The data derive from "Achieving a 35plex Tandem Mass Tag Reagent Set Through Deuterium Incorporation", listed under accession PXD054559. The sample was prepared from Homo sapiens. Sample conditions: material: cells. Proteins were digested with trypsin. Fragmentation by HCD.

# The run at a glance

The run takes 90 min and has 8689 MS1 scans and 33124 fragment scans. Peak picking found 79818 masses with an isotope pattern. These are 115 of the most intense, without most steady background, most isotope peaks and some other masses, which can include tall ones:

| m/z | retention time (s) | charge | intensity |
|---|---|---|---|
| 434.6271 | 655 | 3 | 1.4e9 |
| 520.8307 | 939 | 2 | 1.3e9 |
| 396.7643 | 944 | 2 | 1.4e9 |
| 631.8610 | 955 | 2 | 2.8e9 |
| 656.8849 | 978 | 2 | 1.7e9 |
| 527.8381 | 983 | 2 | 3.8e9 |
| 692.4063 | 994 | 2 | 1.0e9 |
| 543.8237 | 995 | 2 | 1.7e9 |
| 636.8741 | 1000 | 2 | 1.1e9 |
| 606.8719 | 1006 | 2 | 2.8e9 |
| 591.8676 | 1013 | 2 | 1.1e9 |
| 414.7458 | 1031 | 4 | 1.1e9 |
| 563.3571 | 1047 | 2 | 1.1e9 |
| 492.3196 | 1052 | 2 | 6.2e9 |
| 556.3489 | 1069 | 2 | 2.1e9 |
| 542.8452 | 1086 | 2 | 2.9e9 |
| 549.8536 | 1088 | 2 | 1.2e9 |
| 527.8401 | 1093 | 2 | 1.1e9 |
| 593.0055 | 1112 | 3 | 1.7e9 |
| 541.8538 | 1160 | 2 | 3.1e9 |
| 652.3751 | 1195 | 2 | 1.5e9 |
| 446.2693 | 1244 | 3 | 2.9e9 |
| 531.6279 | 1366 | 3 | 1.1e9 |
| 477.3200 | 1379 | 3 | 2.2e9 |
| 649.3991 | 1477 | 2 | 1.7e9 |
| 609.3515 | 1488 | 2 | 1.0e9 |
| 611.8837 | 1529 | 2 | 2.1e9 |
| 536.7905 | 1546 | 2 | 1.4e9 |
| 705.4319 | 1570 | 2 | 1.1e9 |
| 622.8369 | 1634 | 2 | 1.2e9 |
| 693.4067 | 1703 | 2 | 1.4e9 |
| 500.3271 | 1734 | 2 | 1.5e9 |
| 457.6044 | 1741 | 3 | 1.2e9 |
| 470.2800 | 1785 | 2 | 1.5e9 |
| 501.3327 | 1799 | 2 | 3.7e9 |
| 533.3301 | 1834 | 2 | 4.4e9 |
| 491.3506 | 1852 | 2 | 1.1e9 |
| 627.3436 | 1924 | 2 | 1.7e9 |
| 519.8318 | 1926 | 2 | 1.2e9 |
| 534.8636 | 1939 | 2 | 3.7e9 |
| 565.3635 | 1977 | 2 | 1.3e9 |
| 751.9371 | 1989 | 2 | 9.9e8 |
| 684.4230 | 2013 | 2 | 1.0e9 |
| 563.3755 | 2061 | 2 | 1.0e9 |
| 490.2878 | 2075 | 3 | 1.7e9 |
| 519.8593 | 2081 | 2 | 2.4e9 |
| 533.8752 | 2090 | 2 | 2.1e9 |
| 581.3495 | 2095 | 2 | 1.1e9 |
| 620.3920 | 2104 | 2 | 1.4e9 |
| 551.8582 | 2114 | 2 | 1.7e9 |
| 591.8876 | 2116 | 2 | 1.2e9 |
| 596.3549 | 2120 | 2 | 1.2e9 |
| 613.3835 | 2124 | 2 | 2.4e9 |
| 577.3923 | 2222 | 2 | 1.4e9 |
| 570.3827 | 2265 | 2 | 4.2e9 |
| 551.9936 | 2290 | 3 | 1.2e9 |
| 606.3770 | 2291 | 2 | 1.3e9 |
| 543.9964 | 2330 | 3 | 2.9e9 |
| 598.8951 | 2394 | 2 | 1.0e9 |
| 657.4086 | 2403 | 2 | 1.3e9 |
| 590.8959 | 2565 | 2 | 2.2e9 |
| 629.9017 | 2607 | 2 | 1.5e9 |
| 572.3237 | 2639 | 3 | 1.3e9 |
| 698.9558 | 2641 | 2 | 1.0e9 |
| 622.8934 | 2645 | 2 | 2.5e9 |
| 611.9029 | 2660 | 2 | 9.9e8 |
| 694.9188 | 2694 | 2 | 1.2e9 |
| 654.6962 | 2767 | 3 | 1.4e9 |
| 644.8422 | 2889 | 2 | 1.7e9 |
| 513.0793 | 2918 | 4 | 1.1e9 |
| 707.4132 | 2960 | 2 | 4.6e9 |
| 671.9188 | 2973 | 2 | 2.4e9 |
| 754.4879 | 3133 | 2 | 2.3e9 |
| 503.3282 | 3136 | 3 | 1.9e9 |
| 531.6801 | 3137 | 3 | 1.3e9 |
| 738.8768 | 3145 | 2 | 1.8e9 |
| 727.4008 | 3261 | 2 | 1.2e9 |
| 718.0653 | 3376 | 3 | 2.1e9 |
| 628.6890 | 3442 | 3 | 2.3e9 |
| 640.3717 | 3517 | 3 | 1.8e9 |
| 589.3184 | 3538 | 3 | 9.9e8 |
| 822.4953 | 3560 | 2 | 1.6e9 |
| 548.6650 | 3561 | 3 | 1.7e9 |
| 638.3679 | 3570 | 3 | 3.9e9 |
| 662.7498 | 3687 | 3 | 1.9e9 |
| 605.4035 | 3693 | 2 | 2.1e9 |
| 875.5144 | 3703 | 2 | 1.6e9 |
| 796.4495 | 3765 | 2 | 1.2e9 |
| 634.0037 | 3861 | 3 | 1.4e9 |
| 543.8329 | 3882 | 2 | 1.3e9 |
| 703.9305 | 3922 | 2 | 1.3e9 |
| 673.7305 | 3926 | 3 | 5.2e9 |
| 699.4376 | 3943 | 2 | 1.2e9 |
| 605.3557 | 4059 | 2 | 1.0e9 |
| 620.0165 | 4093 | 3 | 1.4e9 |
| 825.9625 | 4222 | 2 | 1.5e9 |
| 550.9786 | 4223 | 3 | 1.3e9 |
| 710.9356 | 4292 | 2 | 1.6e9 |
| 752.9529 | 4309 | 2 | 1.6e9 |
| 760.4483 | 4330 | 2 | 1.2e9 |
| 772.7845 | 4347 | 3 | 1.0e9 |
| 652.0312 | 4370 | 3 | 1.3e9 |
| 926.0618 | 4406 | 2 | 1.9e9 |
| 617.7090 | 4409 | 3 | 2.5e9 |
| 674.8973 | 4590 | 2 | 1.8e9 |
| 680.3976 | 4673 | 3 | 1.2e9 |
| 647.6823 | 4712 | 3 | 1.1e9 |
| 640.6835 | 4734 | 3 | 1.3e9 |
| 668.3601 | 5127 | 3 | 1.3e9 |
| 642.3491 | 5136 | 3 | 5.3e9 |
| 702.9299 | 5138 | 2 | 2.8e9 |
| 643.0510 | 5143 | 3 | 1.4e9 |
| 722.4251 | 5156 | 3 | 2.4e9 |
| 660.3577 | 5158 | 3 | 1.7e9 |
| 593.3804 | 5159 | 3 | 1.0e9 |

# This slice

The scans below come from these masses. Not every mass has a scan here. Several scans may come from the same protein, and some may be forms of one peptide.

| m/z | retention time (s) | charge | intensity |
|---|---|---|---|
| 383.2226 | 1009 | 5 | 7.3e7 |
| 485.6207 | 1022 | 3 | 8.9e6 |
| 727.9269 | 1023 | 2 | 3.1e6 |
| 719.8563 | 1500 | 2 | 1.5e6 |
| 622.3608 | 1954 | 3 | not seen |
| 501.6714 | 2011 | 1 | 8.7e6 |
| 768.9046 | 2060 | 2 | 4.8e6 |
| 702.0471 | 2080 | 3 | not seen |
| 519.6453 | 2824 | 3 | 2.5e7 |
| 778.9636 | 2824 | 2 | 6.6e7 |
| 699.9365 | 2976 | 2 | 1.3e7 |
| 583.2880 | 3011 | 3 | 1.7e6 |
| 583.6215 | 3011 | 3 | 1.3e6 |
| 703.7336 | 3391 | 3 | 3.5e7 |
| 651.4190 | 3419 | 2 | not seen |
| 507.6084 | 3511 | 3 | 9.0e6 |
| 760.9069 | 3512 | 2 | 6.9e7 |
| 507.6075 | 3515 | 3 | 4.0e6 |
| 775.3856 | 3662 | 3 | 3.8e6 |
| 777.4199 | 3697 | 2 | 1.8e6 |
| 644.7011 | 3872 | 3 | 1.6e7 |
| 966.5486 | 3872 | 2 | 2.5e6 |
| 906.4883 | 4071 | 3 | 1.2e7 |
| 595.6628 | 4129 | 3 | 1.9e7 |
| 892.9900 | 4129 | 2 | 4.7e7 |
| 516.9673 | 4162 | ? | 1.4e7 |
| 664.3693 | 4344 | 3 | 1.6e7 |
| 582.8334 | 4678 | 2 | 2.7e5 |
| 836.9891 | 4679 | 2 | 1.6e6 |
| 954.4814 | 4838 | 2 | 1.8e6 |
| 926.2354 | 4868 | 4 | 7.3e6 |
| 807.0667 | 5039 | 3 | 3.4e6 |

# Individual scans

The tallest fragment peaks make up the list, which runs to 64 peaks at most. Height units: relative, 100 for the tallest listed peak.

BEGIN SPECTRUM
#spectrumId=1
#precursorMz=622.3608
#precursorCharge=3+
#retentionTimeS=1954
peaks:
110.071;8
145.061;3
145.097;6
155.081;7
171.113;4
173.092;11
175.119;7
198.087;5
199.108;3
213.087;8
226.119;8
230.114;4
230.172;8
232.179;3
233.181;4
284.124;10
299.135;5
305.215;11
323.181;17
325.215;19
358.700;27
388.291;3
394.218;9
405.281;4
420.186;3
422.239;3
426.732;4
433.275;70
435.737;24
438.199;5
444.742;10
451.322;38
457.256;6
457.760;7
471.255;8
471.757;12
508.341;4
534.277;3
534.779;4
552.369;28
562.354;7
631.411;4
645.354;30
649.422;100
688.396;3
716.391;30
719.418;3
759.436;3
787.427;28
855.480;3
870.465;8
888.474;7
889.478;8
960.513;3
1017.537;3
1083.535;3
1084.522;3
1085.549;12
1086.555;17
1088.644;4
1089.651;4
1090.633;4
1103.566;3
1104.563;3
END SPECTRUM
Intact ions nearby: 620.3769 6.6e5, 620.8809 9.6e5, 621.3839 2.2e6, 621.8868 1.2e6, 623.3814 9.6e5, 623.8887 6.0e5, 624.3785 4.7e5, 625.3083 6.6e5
Assignments: 451.322 -> y1 +K[TMTpro] | 552.369 -> y2 +T | 649.422 -> y3 +P | 325.215 -> y3++ | 433.275 -> b1 +[TMTpro]-Q | 645.354 -> b3 +PD | 716.391 -> b4 +A | 787.427 -> b5 +A | 888.474 -> b6 +T | 1103.566 -> b9 +AGS | 631.411 -> y3-H2O | 870.465 -> b6-H2O | 1085.549 -> b9-H2O | 405.281 -> a1 | 688.396 -> a4 | 759.436 -> a5 | 145.061 -> int. GS | 145.097 -> int. AT-CO | 155.081 -> int. AT-H2O | 171.113 -> int. PT-CO | 173.092 -> int. AT | 199.108 -> int. PT | 213.087 -> int. PD | 230.114 -> int. TAG | 284.124 -> int. PDA | 305.215 -> tag ion | 1104.563 -> b9 13C
Proposed sequence: [TMTpro]-QPDAATAGSLPTK[TMTpro] (firm, 99%)
Source protein: Atypical kinase COQ8B, mitochondrial (COQ8B, Q96D53)

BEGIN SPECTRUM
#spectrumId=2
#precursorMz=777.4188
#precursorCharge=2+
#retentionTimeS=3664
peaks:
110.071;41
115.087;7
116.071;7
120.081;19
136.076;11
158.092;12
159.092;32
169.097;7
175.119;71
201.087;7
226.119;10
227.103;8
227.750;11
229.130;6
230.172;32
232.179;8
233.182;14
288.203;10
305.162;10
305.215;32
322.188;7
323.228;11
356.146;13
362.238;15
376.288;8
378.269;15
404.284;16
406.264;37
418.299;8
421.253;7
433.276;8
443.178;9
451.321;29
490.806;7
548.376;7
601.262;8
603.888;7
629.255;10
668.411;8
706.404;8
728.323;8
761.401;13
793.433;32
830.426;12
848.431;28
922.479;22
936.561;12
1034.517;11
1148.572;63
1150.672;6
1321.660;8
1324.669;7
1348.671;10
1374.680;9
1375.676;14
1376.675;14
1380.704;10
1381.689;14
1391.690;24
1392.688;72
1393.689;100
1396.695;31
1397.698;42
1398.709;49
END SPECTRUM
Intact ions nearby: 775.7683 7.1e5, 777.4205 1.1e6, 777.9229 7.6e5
Assignments: 175.119 -> y1 +R | 322.188 -> y2 +F | 421.253 -> y3 +V | 706.404 -> y5 +WV | 793.433 -> y6 +S | 922.479 -> y7 +E | 1148.572 -> y9 +PE | 406.264 -> b1 +[TMTpro]-T | 761.401 -> b4 +PEE | 848.431 -> b5 +S | 1034.517 -> b6 +W | 158.092 -> y1-NH3 | 305.162 -> y2-NH3 | 830.426 -> b5-H2O | 378.269 -> a1 | 356.146 -> int. PEE | 443.178 -> int. PEES | 629.255 -> int. PEESW | 728.323 -> int. PEESWV | 120.081 -> imm F | 159.092 -> imm W | 305.215 -> tag ion
Proposed sequence: [TMTpro]-TPEESWVVFR (firm, 99%)
Source protein: Sorting nexin-16 (SNX16, P57768)

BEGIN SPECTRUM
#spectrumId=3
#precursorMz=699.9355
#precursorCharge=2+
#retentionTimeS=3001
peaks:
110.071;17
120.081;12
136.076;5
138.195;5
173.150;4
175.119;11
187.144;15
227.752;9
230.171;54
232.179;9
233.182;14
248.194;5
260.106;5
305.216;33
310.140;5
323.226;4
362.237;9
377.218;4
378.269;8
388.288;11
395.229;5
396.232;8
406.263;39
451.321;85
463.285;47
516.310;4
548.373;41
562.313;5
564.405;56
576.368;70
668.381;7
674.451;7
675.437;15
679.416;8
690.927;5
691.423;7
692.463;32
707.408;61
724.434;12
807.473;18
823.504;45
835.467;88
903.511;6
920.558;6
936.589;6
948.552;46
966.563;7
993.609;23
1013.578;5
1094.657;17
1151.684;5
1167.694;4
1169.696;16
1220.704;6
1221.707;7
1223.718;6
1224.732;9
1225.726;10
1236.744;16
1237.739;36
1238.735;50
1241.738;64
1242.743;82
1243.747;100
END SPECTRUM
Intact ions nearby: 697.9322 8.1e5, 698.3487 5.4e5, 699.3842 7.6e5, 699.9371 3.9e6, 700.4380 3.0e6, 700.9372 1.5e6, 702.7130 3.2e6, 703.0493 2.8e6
Assignments: 451.321 -> y1 +K[TMTpro] | 564.405 -> y2 +L | 692.463 -> y3 +Q | 823.504 -> y4 +M | 936.589 -> y5 +I | 993.609 -> y6 +G | 406.263 -> b1 +[TMTpro]-T | 463.285 -> b2 +G | 576.368 -> b3 +I | 707.408 -> b4 +M | 835.467 -> b5 +Q | 948.552 -> b6 +L | 674.451 -> y3-H2O | 675.437 -> y3-NH3 | 378.269 -> a1 | 548.373 -> a3 | 679.416 -> a4 | 807.473 -> a5 | 920.558 -> a6 | 690.927 -> precursor-H2O++ | 691.423 -> precursor-NH3++ | 260.106 -> int. MQ | 305.216 -> tag ion
Proposed sequence: [TMTpro]-TGIMQLK[TMTpro] (firm, 99%)
Source protein: Phosphorylase b kinase regulatory subunit alpha, skeletal muscle isoform (PHKA1, P46020)

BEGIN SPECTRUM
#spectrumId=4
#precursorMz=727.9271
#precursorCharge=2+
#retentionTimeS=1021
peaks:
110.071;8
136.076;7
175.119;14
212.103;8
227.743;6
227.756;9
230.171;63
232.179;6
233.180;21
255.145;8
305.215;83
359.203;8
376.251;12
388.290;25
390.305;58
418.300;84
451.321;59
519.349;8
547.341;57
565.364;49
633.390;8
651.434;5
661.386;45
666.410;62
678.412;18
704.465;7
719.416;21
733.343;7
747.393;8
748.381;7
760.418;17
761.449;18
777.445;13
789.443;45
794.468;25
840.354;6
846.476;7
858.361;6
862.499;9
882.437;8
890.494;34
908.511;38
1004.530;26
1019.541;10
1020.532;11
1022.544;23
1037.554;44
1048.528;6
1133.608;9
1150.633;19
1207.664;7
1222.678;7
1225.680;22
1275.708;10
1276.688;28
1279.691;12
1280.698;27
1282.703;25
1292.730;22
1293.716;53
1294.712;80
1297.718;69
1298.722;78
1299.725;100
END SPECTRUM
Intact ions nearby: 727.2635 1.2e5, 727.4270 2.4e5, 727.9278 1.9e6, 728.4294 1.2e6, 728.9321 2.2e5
Assignments: 451.321 -> y1 +K[TMTpro] | 565.364 -> y2 +N | 666.410 -> y3 +T | 794.468 -> y4 +Q | 908.511 -> y5 +N | 1037.554 -> y6 +E | 418.300 -> b1 +[TMTpro]-I | 547.341 -> b2 +E | 661.386 -> b3 +N | 789.443 -> b4 +Q | 890.494 -> b5 +T | 1004.530 -> b6 +N | 777.445 -> y4-NH3 | 1019.541 -> y6-H2O | 1020.532 -> y6-NH3 | 390.305 -> a1 | 519.349 -> a2 | 633.390 -> a3 | 761.449 -> a4 | 862.499 -> a5 | 719.416 -> precursor-NH3++ | 305.215 -> tag ion
Proposed sequence: [TMTpro]-IENQTNK[TMTpro] (firm, 99%)
Source protein: Activating transcription factor 7-interacting protein 1 (ATF7IP, Q6VMQ6)

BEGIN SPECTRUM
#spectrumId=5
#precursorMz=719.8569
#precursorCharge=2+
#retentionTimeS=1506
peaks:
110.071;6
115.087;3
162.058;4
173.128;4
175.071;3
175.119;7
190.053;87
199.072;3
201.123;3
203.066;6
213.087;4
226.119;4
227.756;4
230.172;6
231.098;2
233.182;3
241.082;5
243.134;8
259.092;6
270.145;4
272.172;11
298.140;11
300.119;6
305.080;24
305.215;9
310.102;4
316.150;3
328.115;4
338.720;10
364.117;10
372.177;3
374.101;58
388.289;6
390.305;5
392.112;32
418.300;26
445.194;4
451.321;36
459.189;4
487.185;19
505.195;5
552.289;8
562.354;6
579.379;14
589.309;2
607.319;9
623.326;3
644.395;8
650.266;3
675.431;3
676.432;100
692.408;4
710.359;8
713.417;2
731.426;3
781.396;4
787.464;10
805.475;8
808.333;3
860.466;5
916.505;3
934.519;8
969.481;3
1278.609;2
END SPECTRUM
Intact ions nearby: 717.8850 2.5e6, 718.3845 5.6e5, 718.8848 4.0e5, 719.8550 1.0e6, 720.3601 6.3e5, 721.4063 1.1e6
Assignments: 451.321 -> y1 +K[TMTpro] | 579.379 -> y2 +Q | 676.432 -> y3 +P | 805.475 -> y4 +E | 934.519 -> y5 +E | 190.053 -> b1 +[Acetyl]-M[Oxidation] | 305.080 -> b2 +D | 392.112 -> b3 +S | 505.195 -> b4 +L | 562.354 -> y2-NH3 | 787.464 -> y4-H2O | 916.505 -> y5-H2O | 241.082 -> b2-CH4SO | 328.115 -> b3-CH4SO | 374.101 -> b3-H2O | 487.185 -> b4-H2O | 162.058 -> a1 | 364.117 -> a3 | 173.128 -> int. SL-CO | 175.071 -> int. DS-CO | 201.123 -> int. SL | 203.066 -> int. DS | 226.119 -> int. PQ | 231.098 -> int. EE-CO | 243.134 -> int. LE | 259.092 -> int. EE | 298.140 -> int. DSL-H2O | 316.150 -> int. DSL | 372.177 -> int. LEE | 445.194 -> int. DSLE | 305.215 -> tag ion
Proposed sequence: [Acetyl]-M[Oxidation]DSLEEPQK[TMTpro] (firm, 99%)
Source protein: Activating transcription factor 7-interacting protein 1 (ATF7IP, Q6VMQ6)

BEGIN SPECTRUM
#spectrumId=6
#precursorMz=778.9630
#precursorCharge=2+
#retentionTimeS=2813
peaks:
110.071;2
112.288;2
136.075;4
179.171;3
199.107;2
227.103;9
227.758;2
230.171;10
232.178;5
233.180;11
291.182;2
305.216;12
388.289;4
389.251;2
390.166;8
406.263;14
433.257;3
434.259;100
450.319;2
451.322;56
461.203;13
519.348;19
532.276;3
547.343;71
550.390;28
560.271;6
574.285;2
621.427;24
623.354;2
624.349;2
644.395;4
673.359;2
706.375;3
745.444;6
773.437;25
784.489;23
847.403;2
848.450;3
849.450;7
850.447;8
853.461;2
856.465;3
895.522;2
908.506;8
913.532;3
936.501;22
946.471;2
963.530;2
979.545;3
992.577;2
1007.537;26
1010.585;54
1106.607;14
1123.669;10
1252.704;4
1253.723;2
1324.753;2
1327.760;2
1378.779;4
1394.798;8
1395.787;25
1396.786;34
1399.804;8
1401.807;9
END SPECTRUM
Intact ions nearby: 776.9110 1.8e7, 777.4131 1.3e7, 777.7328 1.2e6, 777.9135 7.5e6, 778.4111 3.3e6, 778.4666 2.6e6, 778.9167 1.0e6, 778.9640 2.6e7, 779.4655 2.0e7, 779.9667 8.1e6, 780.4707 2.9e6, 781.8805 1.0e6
Assignments: 451.322 -> y1 +K[TMTpro] | 550.390 -> y2 +V | 621.427 -> y3 +A | 784.489 -> y4 +Y | 913.532 -> y5 +E | 1010.585 -> y6 +P | 1123.669 -> y7 +L | 434.259 -> b1 +[TMTpro]-E | 547.343 -> b2 +L | 644.395 -> b3 +P | 773.437 -> b4 +E | 936.501 -> b5 +Y | 1007.537 -> b6 +A | 1106.607 -> b7 +V | 895.522 -> y5-H2O | 992.577 -> y6-H2O | 406.263 -> a1 | 519.348 -> a2 | 745.444 -> a4 | 908.506 -> a5 | 979.545 -> a6 | 199.107 -> int. PE-CO | 227.103 -> int. PE | 390.166 -> int. PEY | 461.203 -> int. PEYA | 560.271 -> int. PEYAV | 136.075 -> imm Y | 305.216 -> tag ion
Proposed sequence: [TMTpro]-ELPEYAVK[TMTpro] (firm, 99%)
Source protein: Vitamin D-binding protein (GC, Q3MHN5, Bos taurus), a common contaminant

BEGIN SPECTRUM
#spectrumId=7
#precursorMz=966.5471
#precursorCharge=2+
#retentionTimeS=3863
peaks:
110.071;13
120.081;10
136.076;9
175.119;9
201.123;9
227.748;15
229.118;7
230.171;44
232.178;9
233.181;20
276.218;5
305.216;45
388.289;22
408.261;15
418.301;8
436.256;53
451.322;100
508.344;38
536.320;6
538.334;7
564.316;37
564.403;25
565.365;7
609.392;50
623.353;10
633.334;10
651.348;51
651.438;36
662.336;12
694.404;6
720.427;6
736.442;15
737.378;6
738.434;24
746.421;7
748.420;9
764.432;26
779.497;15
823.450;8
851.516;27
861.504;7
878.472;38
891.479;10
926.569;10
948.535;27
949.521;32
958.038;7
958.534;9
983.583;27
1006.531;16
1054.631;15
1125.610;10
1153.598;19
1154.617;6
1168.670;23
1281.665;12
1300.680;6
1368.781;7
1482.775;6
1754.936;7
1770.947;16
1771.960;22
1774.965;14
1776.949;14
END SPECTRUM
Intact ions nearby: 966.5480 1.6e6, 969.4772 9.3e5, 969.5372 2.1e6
Assignments: 451.322 -> y1 +K[TMTpro] | 564.403 -> y2 +L | 651.438 -> y3 +S | 779.497 -> y4 +Q | 926.569 -> y5 +F | 983.583 -> y6 +G | 1054.631 -> y7 +A | 1168.670 -> y8 +N | 1368.781 -> y10 +SI | 436.256 -> b1 +[TMTpro]-M | 564.316 -> b2 +Q | 651.348 -> b3 +S | 764.432 -> b4 +I | 878.472 -> b5 +N | 949.521 -> b6 +A | 1006.531 -> b7 +G | 1153.598 -> b8 +F | 1281.665 -> b9 +Q | 633.334 -> b3-H2O | 746.421 -> b4-H2O | 408.261 -> a1 | 536.320 -> a2 | 623.353 -> a3 | 736.442 -> a4 | 1125.610 -> a8 | 958.038 -> precursor-NH3++ | 201.123 -> int. SI | 120.081 -> imm F | 305.216 -> tag ion | 958.534 -> precursor-NH3++ 13C
Proposed sequence: [TMTpro]-MQSINAGFQSLK[TMTpro] (firm, 99%)
Source protein: Transcription factor AP-4 (TFAP4, Q01664)

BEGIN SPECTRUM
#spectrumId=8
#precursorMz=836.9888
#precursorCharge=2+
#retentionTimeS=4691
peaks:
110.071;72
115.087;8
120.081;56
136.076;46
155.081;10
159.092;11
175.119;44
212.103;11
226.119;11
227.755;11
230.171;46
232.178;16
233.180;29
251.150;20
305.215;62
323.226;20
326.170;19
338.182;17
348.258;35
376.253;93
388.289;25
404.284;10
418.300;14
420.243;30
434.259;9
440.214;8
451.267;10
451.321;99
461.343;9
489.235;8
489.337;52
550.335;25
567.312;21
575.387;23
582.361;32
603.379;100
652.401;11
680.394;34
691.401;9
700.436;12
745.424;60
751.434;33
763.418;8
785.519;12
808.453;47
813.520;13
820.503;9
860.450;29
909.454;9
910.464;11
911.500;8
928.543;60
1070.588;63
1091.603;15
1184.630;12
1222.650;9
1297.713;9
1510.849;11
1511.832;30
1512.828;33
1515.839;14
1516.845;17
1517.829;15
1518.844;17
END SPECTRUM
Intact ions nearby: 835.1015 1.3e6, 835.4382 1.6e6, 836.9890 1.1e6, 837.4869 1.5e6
Assignments: 451.321 -> y1 +K[TMTpro] | 582.361 -> y2 +M | 745.424 -> y3 +Y | 860.450 -> y4 +D | 1070.588 -> y6 +PL | 1184.630 -> y7 +N | 1297.713 -> y8 +L | 376.253 -> b1 +[TMTpro]-A | 489.337 -> b2 +L | 603.379 -> b3 +N | 700.436 -> b4 +P | 813.520 -> b5 +L | 928.543 -> b6 +D | 1091.603 -> b7 +Y | 1222.650 -> b8 +M | 348.258 -> a1 | 461.343 -> a2 | 575.387 -> a3 | 785.519 -> a5 | 212.103 -> int. NP | 326.170 -> int. PLD | 440.214 -> int. NPLD | 489.235 -> int. PLDY | 136.076 -> imm Y | 305.215 -> tag ion
Proposed sequence: [TMTpro]-ALNPLDYMK[TMTpro] (good, 90%)
Source protein: Mitochondrial sodium/calcium exchanger protein (SLC8B1, Q6J4K2)

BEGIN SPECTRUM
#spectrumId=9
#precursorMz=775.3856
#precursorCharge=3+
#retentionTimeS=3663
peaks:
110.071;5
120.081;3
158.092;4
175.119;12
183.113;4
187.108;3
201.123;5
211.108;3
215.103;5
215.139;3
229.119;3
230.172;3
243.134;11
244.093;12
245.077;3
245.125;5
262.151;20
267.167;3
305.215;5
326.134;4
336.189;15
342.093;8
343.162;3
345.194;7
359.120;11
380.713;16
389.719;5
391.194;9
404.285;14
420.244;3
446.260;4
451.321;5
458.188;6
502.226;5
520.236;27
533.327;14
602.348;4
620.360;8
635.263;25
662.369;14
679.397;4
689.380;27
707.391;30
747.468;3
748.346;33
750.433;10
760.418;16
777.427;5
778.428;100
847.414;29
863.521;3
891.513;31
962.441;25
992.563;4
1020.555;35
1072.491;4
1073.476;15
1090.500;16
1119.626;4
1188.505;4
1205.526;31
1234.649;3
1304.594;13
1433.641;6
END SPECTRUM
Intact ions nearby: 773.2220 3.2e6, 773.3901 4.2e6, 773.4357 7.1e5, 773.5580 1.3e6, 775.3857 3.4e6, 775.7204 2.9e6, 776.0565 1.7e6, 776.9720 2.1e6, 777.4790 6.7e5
Assignments: 175.119 -> y1 +R | 262.151 -> y2 +S | 391.194 -> y3 +E | 520.236 -> y4 +E | 635.263 -> y5 +D | 748.346 -> y6 +L | 847.414 -> y7 +V | 962.441 -> y8 +D | 1090.500 -> y9 +Q | 1205.526 -> y10 +D | 1304.594 -> y11 +V | 1433.641 -> y12 +E | 404.285 -> b1 +[TMTpro]-V | 533.327 -> b2 +E | 620.360 -> b3 +S | 707.391 -> b4 +S | 778.428 -> b5 +A | 891.513 -> b6 +L | 1020.555 -> b7 +E | 1119.626 -> b8 +V | 1234.649 -> b9 +D | 158.092 -> y1-NH3 | 245.125 -> y2-NH3 | 502.226 -> y4-H2O | 1072.491 -> y9-H2O | 1073.476 -> y9-NH3 | 1188.505 -> y10-NH3 | 602.348 -> b3-H2O | 689.380 -> b4-H2O | 760.418 -> b5-H2O | 679.397 -> a4 | 750.433 -> a5 | 863.521 -> a6 | 992.563 -> a7 | 187.108 -> int. VD-CO | 201.123 -> int. EV-CO | 211.108 -> int. EV-H2O | 215.103 -> int. VD | 215.139 -> int. LE-CO | 229.119 -> int. EV | 243.134 -> int. LE | 244.093 -> int. DQ | 245.077 -> int. DE | 343.162 -> int. VDQ | 359.120 -> int. DQD | 458.188 -> int. VDQD | 305.215 -> tag ion
Proposed sequence: [TMTpro]-VESSALEVDQDVLDEESR (firm, 99%)
Source protein: Sorting nexin-16 (SNX16, P57768)

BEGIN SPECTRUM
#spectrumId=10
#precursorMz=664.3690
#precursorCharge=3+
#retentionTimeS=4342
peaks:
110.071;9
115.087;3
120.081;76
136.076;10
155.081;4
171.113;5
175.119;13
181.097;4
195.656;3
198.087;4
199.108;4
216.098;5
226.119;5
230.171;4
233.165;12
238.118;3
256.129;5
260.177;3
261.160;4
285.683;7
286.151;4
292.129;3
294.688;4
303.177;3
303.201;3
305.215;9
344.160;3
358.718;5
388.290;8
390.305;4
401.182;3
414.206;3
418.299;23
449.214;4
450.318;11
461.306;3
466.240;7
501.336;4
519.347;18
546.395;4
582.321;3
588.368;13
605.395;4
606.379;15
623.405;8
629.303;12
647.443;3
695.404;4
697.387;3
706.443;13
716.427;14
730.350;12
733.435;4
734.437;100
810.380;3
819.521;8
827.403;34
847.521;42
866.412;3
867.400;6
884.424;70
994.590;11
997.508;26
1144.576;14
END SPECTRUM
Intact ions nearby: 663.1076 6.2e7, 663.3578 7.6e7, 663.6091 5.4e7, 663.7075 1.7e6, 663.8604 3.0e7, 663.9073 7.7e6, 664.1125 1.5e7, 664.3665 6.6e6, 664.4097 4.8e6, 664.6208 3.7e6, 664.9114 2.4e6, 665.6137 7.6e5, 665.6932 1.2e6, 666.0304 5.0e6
Assignments: 175.119 -> y1 +R | 303.177 -> y2 +Q | 466.240 -> y3 +Y | 629.303 -> y4 +Y | 730.350 -> y5 +T | 827.403 -> y6 +P | 414.206 -> y6++ | 884.424 -> y7 +G | 997.508 -> y8 +I | 1144.576 -> y9 +F | 418.299 -> b1 +[TMTpro]-I | 519.347 -> b2 +T | 606.379 -> b3 +S | 734.437 -> b4 +Q | 847.521 -> b5 +I | 994.590 -> b6 +F | 286.151 -> y2-NH3 | 449.214 -> y3-NH3 | 810.380 -> y6-NH3 | 866.412 -> y7-H2O | 867.400 -> y7-NH3 | 501.336 -> b2-H2O | 588.368 -> b3-H2O | 716.427 -> b4-H2O | 390.305 -> a1 | 706.443 -> a4 | 819.521 -> a5 | 155.081 -> int. GP | 171.113 -> int. IG | 181.097 -> int. PT-H2O | 198.087 -> int. SQ-H2O | 199.108 -> int. PT | 216.098 -> int. SQ | 233.165 -> int. IF-CO | 238.118 -> int. GPT-H2O | 256.129 -> int. GPT | 261.160 -> int. IF | 292.129 -> int. YQ | 120.081 -> imm F | 136.076 -> imm Y | 305.215 -> tag ion
Proposed sequence: [TMTpro]-ITSQIFIGPTYYQR (firm, 99%)
Source protein: DNA-directed RNA polymerase II subunit RPB2 (POLR2B, P30876)

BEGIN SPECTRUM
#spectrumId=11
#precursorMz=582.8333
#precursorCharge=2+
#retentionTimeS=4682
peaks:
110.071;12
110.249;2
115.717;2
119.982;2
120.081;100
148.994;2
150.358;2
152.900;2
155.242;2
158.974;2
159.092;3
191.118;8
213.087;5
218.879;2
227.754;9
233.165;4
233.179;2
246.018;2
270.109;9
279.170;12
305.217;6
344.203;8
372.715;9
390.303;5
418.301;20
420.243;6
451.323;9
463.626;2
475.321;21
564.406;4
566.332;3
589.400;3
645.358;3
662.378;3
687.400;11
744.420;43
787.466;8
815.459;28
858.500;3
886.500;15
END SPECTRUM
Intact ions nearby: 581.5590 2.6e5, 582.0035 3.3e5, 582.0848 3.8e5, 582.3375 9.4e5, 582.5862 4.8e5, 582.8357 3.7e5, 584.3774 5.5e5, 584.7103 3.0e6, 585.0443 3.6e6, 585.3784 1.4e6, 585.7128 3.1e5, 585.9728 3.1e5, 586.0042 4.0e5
Assignments: 279.170 -> y2 +FL | 418.301 -> b1 +[TMTpro]-L | 475.321 -> b2 +G | 687.400 -> b4 +PD | 744.420 -> b5 +G | 815.459 -> b6 +A | 886.500 -> b7 +A | 390.303 -> a1 | 787.466 -> a6 | 858.500 -> a7 | 213.087 -> int. PD | 270.109 -> int. GPD | 120.081 -> imm F | 305.217 -> tag ion
Proposed sequence: [TMTpro]-LGPDGAAFL (firm, 99%)
Source protein: TRPM8 channel-associated factor 1 (TCAF1, Q9Y4C2)

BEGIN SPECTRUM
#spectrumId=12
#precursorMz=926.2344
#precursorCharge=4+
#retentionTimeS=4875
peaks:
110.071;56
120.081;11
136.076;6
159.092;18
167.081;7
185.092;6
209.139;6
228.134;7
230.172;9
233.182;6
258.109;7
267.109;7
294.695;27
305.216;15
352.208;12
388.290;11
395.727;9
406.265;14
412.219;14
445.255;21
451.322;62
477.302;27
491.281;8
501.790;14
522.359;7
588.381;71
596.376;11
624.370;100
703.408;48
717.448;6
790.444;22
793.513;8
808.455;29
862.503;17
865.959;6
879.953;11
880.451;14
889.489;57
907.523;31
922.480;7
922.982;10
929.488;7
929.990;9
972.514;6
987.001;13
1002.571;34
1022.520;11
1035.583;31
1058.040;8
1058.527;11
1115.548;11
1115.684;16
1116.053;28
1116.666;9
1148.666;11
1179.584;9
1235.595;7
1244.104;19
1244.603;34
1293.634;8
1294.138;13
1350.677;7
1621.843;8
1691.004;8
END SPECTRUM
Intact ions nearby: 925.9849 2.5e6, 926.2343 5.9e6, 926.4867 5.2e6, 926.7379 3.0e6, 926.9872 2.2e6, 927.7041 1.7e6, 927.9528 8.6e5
Assignments: 451.322 -> y1 +K[TMTpro] | 588.381 -> y2 +H | 294.695 -> y2++ | 703.408 -> y3 +D | 352.208 -> y3++ | 889.489 -> y4 +W | 1002.571 -> y5 +L | 501.790 -> y5++ | 491.281 -> y9+++ | 922.480 -> y13++ | 406.265 -> b1 +[TMTpro]-T | 477.302 -> b2 +A | 624.370 -> b3 +F | 808.455 -> b5 +PS | 907.523 -> b6 +V | 1035.583 -> b7 +Q | 1148.666 -> b8 +I | 1621.843 -> b12 | 879.953 -> b13++ +H | 929.488 -> b14++ +V | 987.001 -> b15++ +D | 1022.520 -> b16++ +A | 1058.040 -> b17++ +A | 1115.548 -> b18++ +D | 1179.584 -> b19++ +Q | 1244.104 -> b20++ +E | 1293.634 -> b21++ +V | 790.444 -> b5-H2O | 1235.595 -> b20-NH3++ | 596.376 -> a3 | 167.081 -> int. PS-H2O | 185.092 -> int. PS | 228.134 -> int. VQ | 258.109 -> int. QE | 267.109 -> int. EH | 412.219 -> int. PSVQ | 110.071 -> imm H | 120.081 -> imm F | 159.092 -> imm W | 305.216 -> tag ion | 880.451 -> b13++ 13C | 922.982 -> y13++ 13C | 929.990 -> b14++ 13C | 1116.053 -> b18++ 13C | 1244.603 -> b20++ 13C | 1294.138 -> b21++ 13C
Proposed sequence: [TMTpro]-TAFPSVQINTEEHVDAADQEVILWDHK[TMTpro] via the M+1 peak (good, 85%)
Source protein: Golgi-resident adenosine 3',5'-bisphosphate 3'-phosphatase (BPNT2, Q9NX62)

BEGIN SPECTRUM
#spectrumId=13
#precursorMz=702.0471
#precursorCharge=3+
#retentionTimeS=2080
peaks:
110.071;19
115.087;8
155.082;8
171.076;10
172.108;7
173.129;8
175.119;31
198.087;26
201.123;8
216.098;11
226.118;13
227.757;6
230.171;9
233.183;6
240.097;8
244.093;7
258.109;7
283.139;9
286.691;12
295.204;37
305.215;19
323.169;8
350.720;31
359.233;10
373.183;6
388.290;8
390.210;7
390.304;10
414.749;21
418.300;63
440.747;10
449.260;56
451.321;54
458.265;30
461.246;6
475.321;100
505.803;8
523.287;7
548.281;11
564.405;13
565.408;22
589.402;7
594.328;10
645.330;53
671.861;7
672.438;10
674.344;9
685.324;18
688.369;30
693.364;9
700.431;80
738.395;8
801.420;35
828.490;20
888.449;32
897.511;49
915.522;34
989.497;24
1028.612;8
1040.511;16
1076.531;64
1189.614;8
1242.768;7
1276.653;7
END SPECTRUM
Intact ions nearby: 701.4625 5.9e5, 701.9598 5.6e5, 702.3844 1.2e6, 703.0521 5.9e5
Assignments: 175.119 -> y1 +R | 390.210 -> y3 +SQ | 461.246 -> y4 +A | 548.281 -> y5 +S | 645.330 -> y6 +P | 323.169 -> y6++ | 801.420 -> y8 +VG | 888.449 -> y9 +S | 989.497 -> y10 +T | 1076.531 -> y11 +S | 1189.614 -> y12 +I | 1276.653 -> y13 +S | 418.300 -> b1 +[TMTpro]-I | 475.321 -> b2 +G | 700.431 -> b4 +PQ | 828.490 -> b5 +Q | 915.522 -> b6 +S | 1028.612 -> b7 +I | 373.183 -> y3-NH3 | 685.324 -> y7-NH3 | 897.511 -> b6-H2O | 390.304 -> a1 | 672.438 -> a4 | 155.082 -> int. GP | 173.129 -> int. SI-CO | 198.087 -> int. QS-H2O | 201.123 -> int. SI | 216.098 -> int. QS | 226.118 -> int. PQ | 283.139 -> int. GPQ | 305.215 -> tag ion
Proposed sequence: [TMTpro]-IGPQQSISTSVGPSASQR (firm, 99%)
Source protein: Ras-related protein Rab-2B (RAB2B, Q8WUD1)

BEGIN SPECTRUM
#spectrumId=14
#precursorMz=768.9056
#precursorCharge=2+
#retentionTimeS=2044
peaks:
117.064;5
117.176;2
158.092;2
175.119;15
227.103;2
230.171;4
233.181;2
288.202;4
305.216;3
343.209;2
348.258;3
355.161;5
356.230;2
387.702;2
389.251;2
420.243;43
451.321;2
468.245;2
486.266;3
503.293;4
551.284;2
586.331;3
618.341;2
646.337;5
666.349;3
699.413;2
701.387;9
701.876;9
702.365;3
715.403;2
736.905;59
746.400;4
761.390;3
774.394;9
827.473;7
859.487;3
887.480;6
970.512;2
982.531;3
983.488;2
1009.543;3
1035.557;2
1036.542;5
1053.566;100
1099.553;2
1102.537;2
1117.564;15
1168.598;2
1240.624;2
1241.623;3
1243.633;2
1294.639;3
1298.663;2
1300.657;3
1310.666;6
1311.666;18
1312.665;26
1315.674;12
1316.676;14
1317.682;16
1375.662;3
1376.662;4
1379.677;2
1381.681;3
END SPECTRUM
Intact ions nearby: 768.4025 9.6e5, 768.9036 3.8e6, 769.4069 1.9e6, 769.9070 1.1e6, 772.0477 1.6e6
Assignments: 175.119 -> y1 +R | 288.202 -> y2 +L | 389.251 -> y3 +T | 503.293 -> y4 +N | 1117.564 -> y9 | 420.243 -> b1 +[TMTpro]-D | 646.337 -> b3 +PE | 774.394 -> b4 +Q | 887.480 -> b5 +L | 158.092 -> y1-NH3 | 486.266 -> y4-NH3 | 586.331 -> y5-CH4SO | 699.413 -> y6-CH4SO | 827.473 -> y7-CH4SO | 1053.566 -> y9-CH4SO | 1099.553 -> y9-H2O | 970.512 -> b6-CH4SO | 618.341 -> a3 | 746.400 -> a4 | 859.487 -> a5 | 736.905 -> precursor-CH4SO++ | 355.161 -> int. PEQ | 468.245 -> int. PEQL | 305.216 -> tag ion
Proposed sequence: [TMTpro]-DPEQLM[Oxidation]NTLR (firm, 99%)
Source protein: DNA-directed RNA polymerase II subunit RPB2 (POLR2B, P30876)

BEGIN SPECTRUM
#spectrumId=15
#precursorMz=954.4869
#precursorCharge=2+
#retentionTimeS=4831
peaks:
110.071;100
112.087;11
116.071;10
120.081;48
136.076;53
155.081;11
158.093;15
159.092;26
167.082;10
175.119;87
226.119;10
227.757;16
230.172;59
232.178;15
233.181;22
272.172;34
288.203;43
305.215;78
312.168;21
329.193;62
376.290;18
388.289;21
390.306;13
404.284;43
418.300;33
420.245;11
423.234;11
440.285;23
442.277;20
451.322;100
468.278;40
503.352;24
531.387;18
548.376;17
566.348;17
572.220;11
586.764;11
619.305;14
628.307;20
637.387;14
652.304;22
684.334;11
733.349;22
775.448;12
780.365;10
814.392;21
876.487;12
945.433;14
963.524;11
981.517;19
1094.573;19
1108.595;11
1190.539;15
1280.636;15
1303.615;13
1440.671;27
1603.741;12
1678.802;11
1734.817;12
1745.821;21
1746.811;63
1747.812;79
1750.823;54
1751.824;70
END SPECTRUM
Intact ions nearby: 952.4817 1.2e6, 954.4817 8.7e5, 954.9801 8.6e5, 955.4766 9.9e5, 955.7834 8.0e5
Assignments: 175.119 -> y1 +R | 329.193 -> y3 +PG | 442.277 -> y4 +I | 775.448 -> y7 +GLY | 876.487 -> y8 +T | 963.524 -> y9 +S | 1094.573 -> y10 +M | 1280.636 -> y11 +W | 1440.671 -> y12 +C[Carbamidomethyl] | 468.278 -> b1 +[TMTpro]-Y | 628.307 -> b2 +C[Carbamidomethyl] | 814.392 -> b3 +W | 945.433 -> b4 +M | 1190.539 -> b7 +STG | 1303.615 -> b8 +L | 158.093 -> y1-NH3 | 312.168 -> y3-NH3 | 440.285 -> a1 | 112.087 -> imm R-NH3 | 136.076 -> imm Y | 159.092 -> imm W | 305.215 -> tag ion
Proposed sequence: [TMTpro]-YC[Carbamidomethyl]WMSTGLYIPGR (good, 90%)
Source protein: TRPM8 channel-associated factor 1 (TCAF1, Q9Y4C2)

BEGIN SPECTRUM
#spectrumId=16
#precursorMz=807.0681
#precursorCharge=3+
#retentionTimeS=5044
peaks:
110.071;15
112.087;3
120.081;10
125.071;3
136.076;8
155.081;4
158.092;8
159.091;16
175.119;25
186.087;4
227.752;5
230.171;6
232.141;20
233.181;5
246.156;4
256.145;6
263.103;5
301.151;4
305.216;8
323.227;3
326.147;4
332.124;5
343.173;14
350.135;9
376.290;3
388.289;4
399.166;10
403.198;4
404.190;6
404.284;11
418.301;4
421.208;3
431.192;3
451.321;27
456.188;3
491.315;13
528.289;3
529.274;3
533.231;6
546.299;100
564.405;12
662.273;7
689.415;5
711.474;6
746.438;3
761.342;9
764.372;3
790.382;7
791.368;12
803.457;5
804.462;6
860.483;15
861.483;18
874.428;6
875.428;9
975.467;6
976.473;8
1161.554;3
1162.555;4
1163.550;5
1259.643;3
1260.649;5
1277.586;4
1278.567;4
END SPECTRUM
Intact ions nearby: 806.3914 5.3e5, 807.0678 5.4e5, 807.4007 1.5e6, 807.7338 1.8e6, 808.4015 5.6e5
Assignments: 175.119 -> y1 +R | 232.141 -> y2 +G | 404.190 -> y4 +GD | 533.231 -> y5 +E | 662.273 -> y6 +E | 761.342 -> y7 +V | 874.428 -> y8 +L | 975.467 -> y9 +T | 1161.554 -> y10 +W | 404.284 -> b1 +[TMTpro]-V | 491.315 -> b2 +S | 689.415 -> b4 +PT | 746.438 -> b5 +G | 803.457 -> b6 +G | 860.483 -> b7 +G | 158.092 -> y1-NH3 | 376.290 -> a1 | 399.166 -> int. PWD | 456.188 -> int. GPWD | 112.087 -> imm R-NH3 | 159.091 -> imm W | 305.216 -> tag ion
Proposed sequence: [TMTpro]-VSPTGGGPWDWTLVEEGDGR (firm, 99%)
Source protein: AP-5 complex subunit beta-1 (AP5B1, Q2VPB7)

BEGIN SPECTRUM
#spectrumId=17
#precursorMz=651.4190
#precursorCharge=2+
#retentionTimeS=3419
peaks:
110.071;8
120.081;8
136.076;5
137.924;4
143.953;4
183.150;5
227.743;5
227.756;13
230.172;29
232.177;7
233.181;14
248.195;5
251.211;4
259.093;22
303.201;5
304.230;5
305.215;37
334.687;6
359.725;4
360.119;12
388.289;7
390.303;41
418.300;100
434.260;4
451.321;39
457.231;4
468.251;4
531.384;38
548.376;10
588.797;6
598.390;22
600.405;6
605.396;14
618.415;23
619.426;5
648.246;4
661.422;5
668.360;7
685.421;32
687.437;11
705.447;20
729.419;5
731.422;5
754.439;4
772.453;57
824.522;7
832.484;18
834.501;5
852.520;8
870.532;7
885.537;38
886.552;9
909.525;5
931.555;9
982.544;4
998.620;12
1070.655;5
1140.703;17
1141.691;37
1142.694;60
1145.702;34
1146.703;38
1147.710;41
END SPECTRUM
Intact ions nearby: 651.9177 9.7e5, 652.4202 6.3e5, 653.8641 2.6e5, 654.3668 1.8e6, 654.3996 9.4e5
Assignments: none
Proposed sequence: no confident match

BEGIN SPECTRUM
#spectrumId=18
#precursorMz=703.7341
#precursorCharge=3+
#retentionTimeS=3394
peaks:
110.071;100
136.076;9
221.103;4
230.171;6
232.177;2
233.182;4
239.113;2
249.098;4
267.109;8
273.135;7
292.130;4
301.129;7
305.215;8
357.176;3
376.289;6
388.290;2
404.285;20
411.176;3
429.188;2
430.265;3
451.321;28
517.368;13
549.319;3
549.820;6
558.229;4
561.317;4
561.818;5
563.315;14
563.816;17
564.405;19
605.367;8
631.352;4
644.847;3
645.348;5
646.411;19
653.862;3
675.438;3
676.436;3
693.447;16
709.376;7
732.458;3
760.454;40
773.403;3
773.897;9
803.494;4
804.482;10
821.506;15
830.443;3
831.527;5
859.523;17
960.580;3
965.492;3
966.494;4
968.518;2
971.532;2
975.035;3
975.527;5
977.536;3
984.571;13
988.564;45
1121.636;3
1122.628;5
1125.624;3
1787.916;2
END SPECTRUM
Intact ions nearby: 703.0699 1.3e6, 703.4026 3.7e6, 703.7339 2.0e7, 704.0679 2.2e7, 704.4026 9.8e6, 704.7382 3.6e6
Assignments: 451.321 -> y1 +K[TMTpro] | 564.405 -> y2 +L | 693.447 -> y3 +E | 821.506 -> y4 +Q | 984.571 -> y5 +Y | 1121.636 -> y6 +H | 561.317 -> y6++ | 404.285 -> b1 +[TMTpro]-V | 517.368 -> b2 +L | 646.411 -> b3 +E | 760.454 -> b4 +N | 859.523 -> b5 +V | 988.564 -> b6 +E | 1125.624 -> b7 +H | 563.315 -> b7++ | 644.847 -> b8++ +Y | 773.403 -> b10++ +QE | 675.438 -> y3-H2O | 803.494 -> y4-H2O | 804.482 -> y4-NH3 | 971.532 -> b6-NH3 | 376.289 -> a1 | 732.458 -> a4 | 831.527 -> a5 | 239.113 -> int. EH-CO | 249.098 -> int. EH-H2O | 267.109 -> int. EH | 273.135 -> int. HY-CO | 292.130 -> int. YQ | 301.129 -> int. HY | 357.176 -> int. LEN | 429.188 -> int. HYQ | 558.229 -> int. EHYQ | 110.071 -> imm H | 136.076 -> imm Y | 305.215 -> tag ion | 563.816 -> b7++ 13C
Proposed sequence: [TMTpro]-VLENVEHYQELK[TMTpro] (firm, 99%)
Source protein: Alpha-1,3/1,6-mannosyltransferase ALG2 (ALG2, Q9H553)

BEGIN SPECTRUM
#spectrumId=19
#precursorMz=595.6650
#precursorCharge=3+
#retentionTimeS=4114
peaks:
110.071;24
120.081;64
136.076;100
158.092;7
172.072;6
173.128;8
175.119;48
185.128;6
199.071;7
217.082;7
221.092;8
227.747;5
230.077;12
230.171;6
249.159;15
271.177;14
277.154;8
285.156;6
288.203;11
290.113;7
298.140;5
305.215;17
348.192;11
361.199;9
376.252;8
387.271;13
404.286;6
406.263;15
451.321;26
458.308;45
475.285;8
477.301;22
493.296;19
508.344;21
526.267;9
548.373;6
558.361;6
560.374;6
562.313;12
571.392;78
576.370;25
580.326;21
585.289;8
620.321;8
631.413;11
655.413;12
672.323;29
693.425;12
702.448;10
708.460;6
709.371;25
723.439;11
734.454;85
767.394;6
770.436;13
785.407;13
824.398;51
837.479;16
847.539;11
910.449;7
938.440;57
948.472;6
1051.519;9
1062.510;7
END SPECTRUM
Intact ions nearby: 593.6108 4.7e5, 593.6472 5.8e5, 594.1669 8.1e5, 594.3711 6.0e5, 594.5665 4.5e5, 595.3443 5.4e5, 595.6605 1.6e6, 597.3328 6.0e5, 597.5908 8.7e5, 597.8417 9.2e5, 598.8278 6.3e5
Assignments: 175.119 -> y1 +R | 288.203 -> y2 +L | 387.271 -> y3 +V | 458.308 -> y4 +A | 571.392 -> y5 +L | 734.454 -> y6 +Y | 847.539 -> y7 +L | 406.263 -> b1 +[TMTpro]-T | 493.296 -> b2 +S | 580.326 -> b3 +S | 709.371 -> b4 +E | 824.398 -> b5 +D | 938.440 -> b6 +N | 1051.519 -> b7 +L | 158.092 -> y1-NH3 | 271.177 -> y2-NH3 | 475.285 -> b2-H2O | 562.313 -> b3-H2O | 910.449 -> a6 | 185.128 -> int. LA | 199.071 -> int. SE-H2O | 217.082 -> int. SE | 230.077 -> int. DN | 249.159 -> int. LY-CO | 277.154 -> int. LY | 348.192 -> int. YLA | 136.076 -> imm Y | 305.215 -> tag ion
Proposed sequence: [TMTpro]-TSSEDNLYLAVLR (firm, 99%)
Source protein: Isoform 4 of Plectin (PLEC, Q15149-4)

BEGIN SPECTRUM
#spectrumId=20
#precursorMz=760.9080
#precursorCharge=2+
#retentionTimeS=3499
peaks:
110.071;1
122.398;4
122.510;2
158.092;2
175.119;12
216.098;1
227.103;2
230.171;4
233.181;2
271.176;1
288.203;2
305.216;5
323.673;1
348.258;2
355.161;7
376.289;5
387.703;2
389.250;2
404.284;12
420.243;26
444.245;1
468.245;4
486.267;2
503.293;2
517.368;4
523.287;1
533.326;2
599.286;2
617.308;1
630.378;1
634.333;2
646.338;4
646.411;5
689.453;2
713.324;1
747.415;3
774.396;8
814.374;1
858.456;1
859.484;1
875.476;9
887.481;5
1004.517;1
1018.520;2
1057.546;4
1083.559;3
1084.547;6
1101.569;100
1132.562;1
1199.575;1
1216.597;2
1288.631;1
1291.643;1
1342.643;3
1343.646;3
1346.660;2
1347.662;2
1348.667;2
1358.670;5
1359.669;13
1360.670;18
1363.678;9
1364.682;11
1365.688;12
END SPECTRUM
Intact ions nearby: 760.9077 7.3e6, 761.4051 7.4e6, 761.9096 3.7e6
Relative to scan 14, this peptide measures about 16.00 Da lighter. The peaks in common include that scan's b1, b3, b4, b5, y1, y2, y3 and y4. Shifted by that mass: scan 14's y9 to 1101.569.
Assignments: 175.119 -> y1 +R | 288.203 -> y2 +L | 389.250 -> y3 +T | 503.293 -> y4 +N | 634.333 -> y5 +M | 747.415 -> y6 +L | 875.476 -> y7 +Q | 1004.517 -> y8 +E | 1101.569 -> y9 +P | 420.243 -> b1 +[TMTpro]-D | 646.338 -> b3 +PE | 774.396 -> b4 +Q | 887.481 -> b5 +L | 1018.520 -> b6 +M | 1132.562 -> b7 +N | 158.092 -> y1-NH3 | 271.176 -> y2-NH3 | 486.267 -> y4-NH3 | 617.308 -> y5-NH3 | 858.456 -> y7-NH3 | 1083.559 -> y9-H2O | 1084.547 -> y9-NH3 | 859.484 -> a5 | 216.098 -> int. NT | 227.103 -> int. PE | 355.161 -> int. PEQ | 468.245 -> int. PEQL | 599.286 -> int. PEQLM | 713.324 -> int. PEQLMN | 305.216 -> tag ion
Proposed sequence: [TMTpro]-DPEQLMNTLR (firm, 99%)
Source protein: DNA-directed RNA polymerase II subunit RPB2 (POLR2B, P30876)

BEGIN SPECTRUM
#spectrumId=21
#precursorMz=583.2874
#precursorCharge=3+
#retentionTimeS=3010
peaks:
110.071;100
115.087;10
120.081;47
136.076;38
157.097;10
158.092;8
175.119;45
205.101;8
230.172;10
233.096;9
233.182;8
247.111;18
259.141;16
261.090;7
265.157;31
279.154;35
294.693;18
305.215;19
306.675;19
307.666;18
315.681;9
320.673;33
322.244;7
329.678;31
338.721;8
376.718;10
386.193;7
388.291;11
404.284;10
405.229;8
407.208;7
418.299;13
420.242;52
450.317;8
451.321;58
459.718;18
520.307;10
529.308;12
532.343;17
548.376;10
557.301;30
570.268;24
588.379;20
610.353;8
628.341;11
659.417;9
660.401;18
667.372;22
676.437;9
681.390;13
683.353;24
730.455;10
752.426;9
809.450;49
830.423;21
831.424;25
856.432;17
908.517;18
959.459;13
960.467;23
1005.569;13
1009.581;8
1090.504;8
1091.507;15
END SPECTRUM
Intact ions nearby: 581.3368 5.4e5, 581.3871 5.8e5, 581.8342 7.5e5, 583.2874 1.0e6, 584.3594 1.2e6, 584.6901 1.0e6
Assignments: 175.119 -> y1 +R | 407.208 -> y3 +MT | 570.268 -> y4 +Y | 683.353 -> y5 +I | 830.423 -> y6 +F | 959.459 -> y7 +E | 1090.504 -> y8 +M | 420.242 -> b1 +[TMTpro]-D | 557.301 -> b2 +H | 279.154 -> b2++ | 329.678 -> b3++ +T | 459.718 -> b5++ +ME | 158.092 -> y1-NH3 | 259.141 -> y2-NH3 | 320.673 -> b3-H2O++ | 386.193 -> b4-H2O++ | 529.308 -> a2 | 205.101 -> int. TM-CO | 233.096 -> int. TM | 261.090 -> int. ME | 110.071 -> imm H | 120.081 -> imm F | 136.076 -> imm Y | 305.215 -> tag ion
Proposed sequence: [TMTpro]-DHTMEFIYMTR (firm, 99%)
Source protein: Polycomb group RING finger protein 5 (PCGF5, Q86SE9)

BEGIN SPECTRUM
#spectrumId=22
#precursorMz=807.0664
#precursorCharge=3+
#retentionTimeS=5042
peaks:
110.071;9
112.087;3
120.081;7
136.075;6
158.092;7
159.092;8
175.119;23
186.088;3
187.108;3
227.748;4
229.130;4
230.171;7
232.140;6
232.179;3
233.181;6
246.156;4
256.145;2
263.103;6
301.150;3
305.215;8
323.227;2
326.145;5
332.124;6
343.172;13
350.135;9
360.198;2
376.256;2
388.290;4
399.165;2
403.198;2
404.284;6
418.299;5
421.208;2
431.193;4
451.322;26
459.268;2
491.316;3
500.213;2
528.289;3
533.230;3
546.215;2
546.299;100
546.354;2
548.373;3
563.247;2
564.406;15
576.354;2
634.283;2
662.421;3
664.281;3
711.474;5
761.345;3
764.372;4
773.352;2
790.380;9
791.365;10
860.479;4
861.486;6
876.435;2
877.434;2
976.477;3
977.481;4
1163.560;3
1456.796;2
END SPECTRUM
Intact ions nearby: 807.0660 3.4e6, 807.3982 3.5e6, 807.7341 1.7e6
Same precursor as scan 16 and at about the same time. The peaks in common include that scan's b1, b2, b7, y1, y2, y5 and y7.
Assignments: 175.119 -> y1 +R | 232.140 -> y2 +G | 533.230 -> y5 +EGD | 761.345 -> y7 +VE | 404.284 -> b1 +[TMTpro]-V | 491.316 -> b2 +S | 860.479 -> b7 | 158.092 -> y1-NH3 | 112.087 -> imm R-NH3 | 159.092 -> imm W | 305.215 -> tag ion
Proposed sequence: [TMTpro]-VSPTGGGPWDWTLVEEGDGR (good, 90%)
Source protein: AP-5 complex subunit beta-1 (AP5B1, Q2VPB7)

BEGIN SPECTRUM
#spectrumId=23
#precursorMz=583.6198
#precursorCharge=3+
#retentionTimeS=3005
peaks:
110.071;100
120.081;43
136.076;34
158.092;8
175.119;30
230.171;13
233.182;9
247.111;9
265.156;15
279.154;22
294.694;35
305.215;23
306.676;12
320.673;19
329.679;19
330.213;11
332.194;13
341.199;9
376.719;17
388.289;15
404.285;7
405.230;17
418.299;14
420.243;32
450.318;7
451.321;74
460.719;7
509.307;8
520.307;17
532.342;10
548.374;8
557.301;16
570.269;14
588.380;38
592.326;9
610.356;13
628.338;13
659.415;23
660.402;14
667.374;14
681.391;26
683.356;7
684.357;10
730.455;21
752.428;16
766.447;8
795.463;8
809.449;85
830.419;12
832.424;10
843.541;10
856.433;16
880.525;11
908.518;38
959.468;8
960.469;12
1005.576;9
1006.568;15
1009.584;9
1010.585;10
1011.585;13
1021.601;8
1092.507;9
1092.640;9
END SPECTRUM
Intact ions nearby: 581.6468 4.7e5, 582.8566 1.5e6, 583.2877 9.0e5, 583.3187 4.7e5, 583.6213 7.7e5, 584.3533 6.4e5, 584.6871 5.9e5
Assignments: 175.119 -> y1 +R | 570.269 -> y4 +YMT | 683.356 -> y5 +I | 830.419 -> y6 +F | 959.468 -> y7 +E | 420.243 -> b1 +[TMTpro]-D | 557.301 -> b2 +H | 279.154 -> b2++ | 329.679 -> b3++ +T | 158.092 -> y1-NH3 | 320.673 -> b3-H2O++ | 110.071 -> imm H | 120.081 -> imm F | 136.076 -> imm Y | 305.215 -> tag ion | 684.357 -> y5 13C | 960.469 -> y7 13C
Proposed sequence: [TMTpro]-DHTMEFIYMTR via the M+1 peak (firm, 99%)
Source protein: Polycomb group RING finger protein 5 (PCGF5, Q86SE9)

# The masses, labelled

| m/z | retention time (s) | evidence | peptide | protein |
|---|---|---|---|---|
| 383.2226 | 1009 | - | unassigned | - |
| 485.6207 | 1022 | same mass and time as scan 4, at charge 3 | [TMTpro]-IENQTNK[TMTpro] | ATF7IP |
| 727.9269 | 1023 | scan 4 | [TMTpro]-IENQTNK[TMTpro] | ATF7IP |
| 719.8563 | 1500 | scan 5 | [Acetyl]-M[Oxidation]DSLEEPQK[TMTpro] | ATF7IP |
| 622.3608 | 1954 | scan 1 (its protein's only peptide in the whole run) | [TMTpro]-QPDAATAGSLPTK[TMTpro] | COQ8B (rests on one peptide) |
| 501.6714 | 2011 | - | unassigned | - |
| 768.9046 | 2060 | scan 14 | [TMTpro]-DPEQLM[Oxidation]NTLR | POLR2B |
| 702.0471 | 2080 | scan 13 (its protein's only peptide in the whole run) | [TMTpro]-IGPQQSISTSVGPSASQR | RAB2B (rests on one peptide) |
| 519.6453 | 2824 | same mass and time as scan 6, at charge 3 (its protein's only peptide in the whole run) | [TMTpro]-ELPEYAVK[TMTpro] | GC of Bos taurus, a contaminant (rests on one peptide) |
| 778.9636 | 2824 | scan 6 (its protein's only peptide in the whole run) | [TMTpro]-ELPEYAVK[TMTpro] | GC of Bos taurus, a contaminant (rests on one peptide) |
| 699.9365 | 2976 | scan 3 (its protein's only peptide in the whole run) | [TMTpro]-TGIMQLK[TMTpro] | PHKA1 (rests on one peptide) |
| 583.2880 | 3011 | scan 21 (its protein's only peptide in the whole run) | [TMTpro]-DHTMEFIYMTR | PCGF5 (rests on one peptide) |
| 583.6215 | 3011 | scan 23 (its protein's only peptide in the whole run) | [TMTpro]-DHTMEFIYMTR via the M+1 peak | PCGF5 (rests on one peptide) |
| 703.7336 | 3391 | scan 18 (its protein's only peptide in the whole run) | [TMTpro]-VLENVEHYQELK[TMTpro] | ALG2 (rests on one peptide) |
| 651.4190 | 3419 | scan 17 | unassigned | - |
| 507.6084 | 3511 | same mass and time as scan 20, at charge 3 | [TMTpro]-DPEQLMNTLR | POLR2B |
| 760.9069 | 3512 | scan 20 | [TMTpro]-DPEQLMNTLR | POLR2B |
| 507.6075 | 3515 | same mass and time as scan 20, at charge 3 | [TMTpro]-DPEQLMNTLR | POLR2B |
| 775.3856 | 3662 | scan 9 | [TMTpro]-VESSALEVDQDVLDEESR | SNX16 |
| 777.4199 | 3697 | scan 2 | [TMTpro]-TPEESWVVFR | SNX16 |
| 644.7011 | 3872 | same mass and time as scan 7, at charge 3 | [TMTpro]-MQSINAGFQSLK[TMTpro] | TFAP4 |
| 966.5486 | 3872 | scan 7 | [TMTpro]-MQSINAGFQSLK[TMTpro] | TFAP4 |
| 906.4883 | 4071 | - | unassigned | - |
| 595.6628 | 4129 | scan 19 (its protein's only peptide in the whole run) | [TMTpro]-TSSEDNLYLAVLR | PLEC (rests on one peptide) |
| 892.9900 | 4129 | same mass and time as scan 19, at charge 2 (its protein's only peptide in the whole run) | [TMTpro]-TSSEDNLYLAVLR | PLEC (rests on one peptide) |
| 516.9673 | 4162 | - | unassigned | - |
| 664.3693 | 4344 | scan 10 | [TMTpro]-ITSQIFIGPTYYQR | POLR2B |
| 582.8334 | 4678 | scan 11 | [TMTpro]-LGPDGAAFL | TCAF1 |
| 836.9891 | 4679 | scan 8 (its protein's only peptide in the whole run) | [TMTpro]-ALNPLDYMK[TMTpro] | SLC8B1 (rests on one peptide) |
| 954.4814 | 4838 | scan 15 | [TMTpro]-YC[Carbamidomethyl]WMSTGLYIPGR | TCAF1 |
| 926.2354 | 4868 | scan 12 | [TMTpro]-TAFPSVQINTEEHVDAADQEVILWDHK[TMTpro] via the M+1 peak | BPNT2 |
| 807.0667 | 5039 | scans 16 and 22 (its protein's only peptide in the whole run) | [TMTpro]-VSPTGGGPWDWTLVEEGDGR | AP5B1 (rests on one peptide) |

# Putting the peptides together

- Scans 2 and 9: 2 peptides of Sorting nexin-16 (SNX16, P57768). These scans cover residues 134-143 and 296-313 of its 344 residues.
- Scans 4 and 5: 2 peptides of Activating transcription factor 7-interacting protein 1 (ATF7IP, Q6VMQ6). These scans cover residues 1-9 and 932-938 of its 1270 residues.
- Scans 10, 14 and 20: 2 peptides of DNA-directed RNA polymerase II subunit RPB2 (POLR2B, P30876). These scans cover residues 579-588 and 1037-1050 of its 1174 residues.
- Scans 11 and 15: 2 peptides of TRPM8 channel-associated factor 1 (TCAF1, Q9Y4C2). These scans cover residues 440-448 and 542-554 of its 921 residues.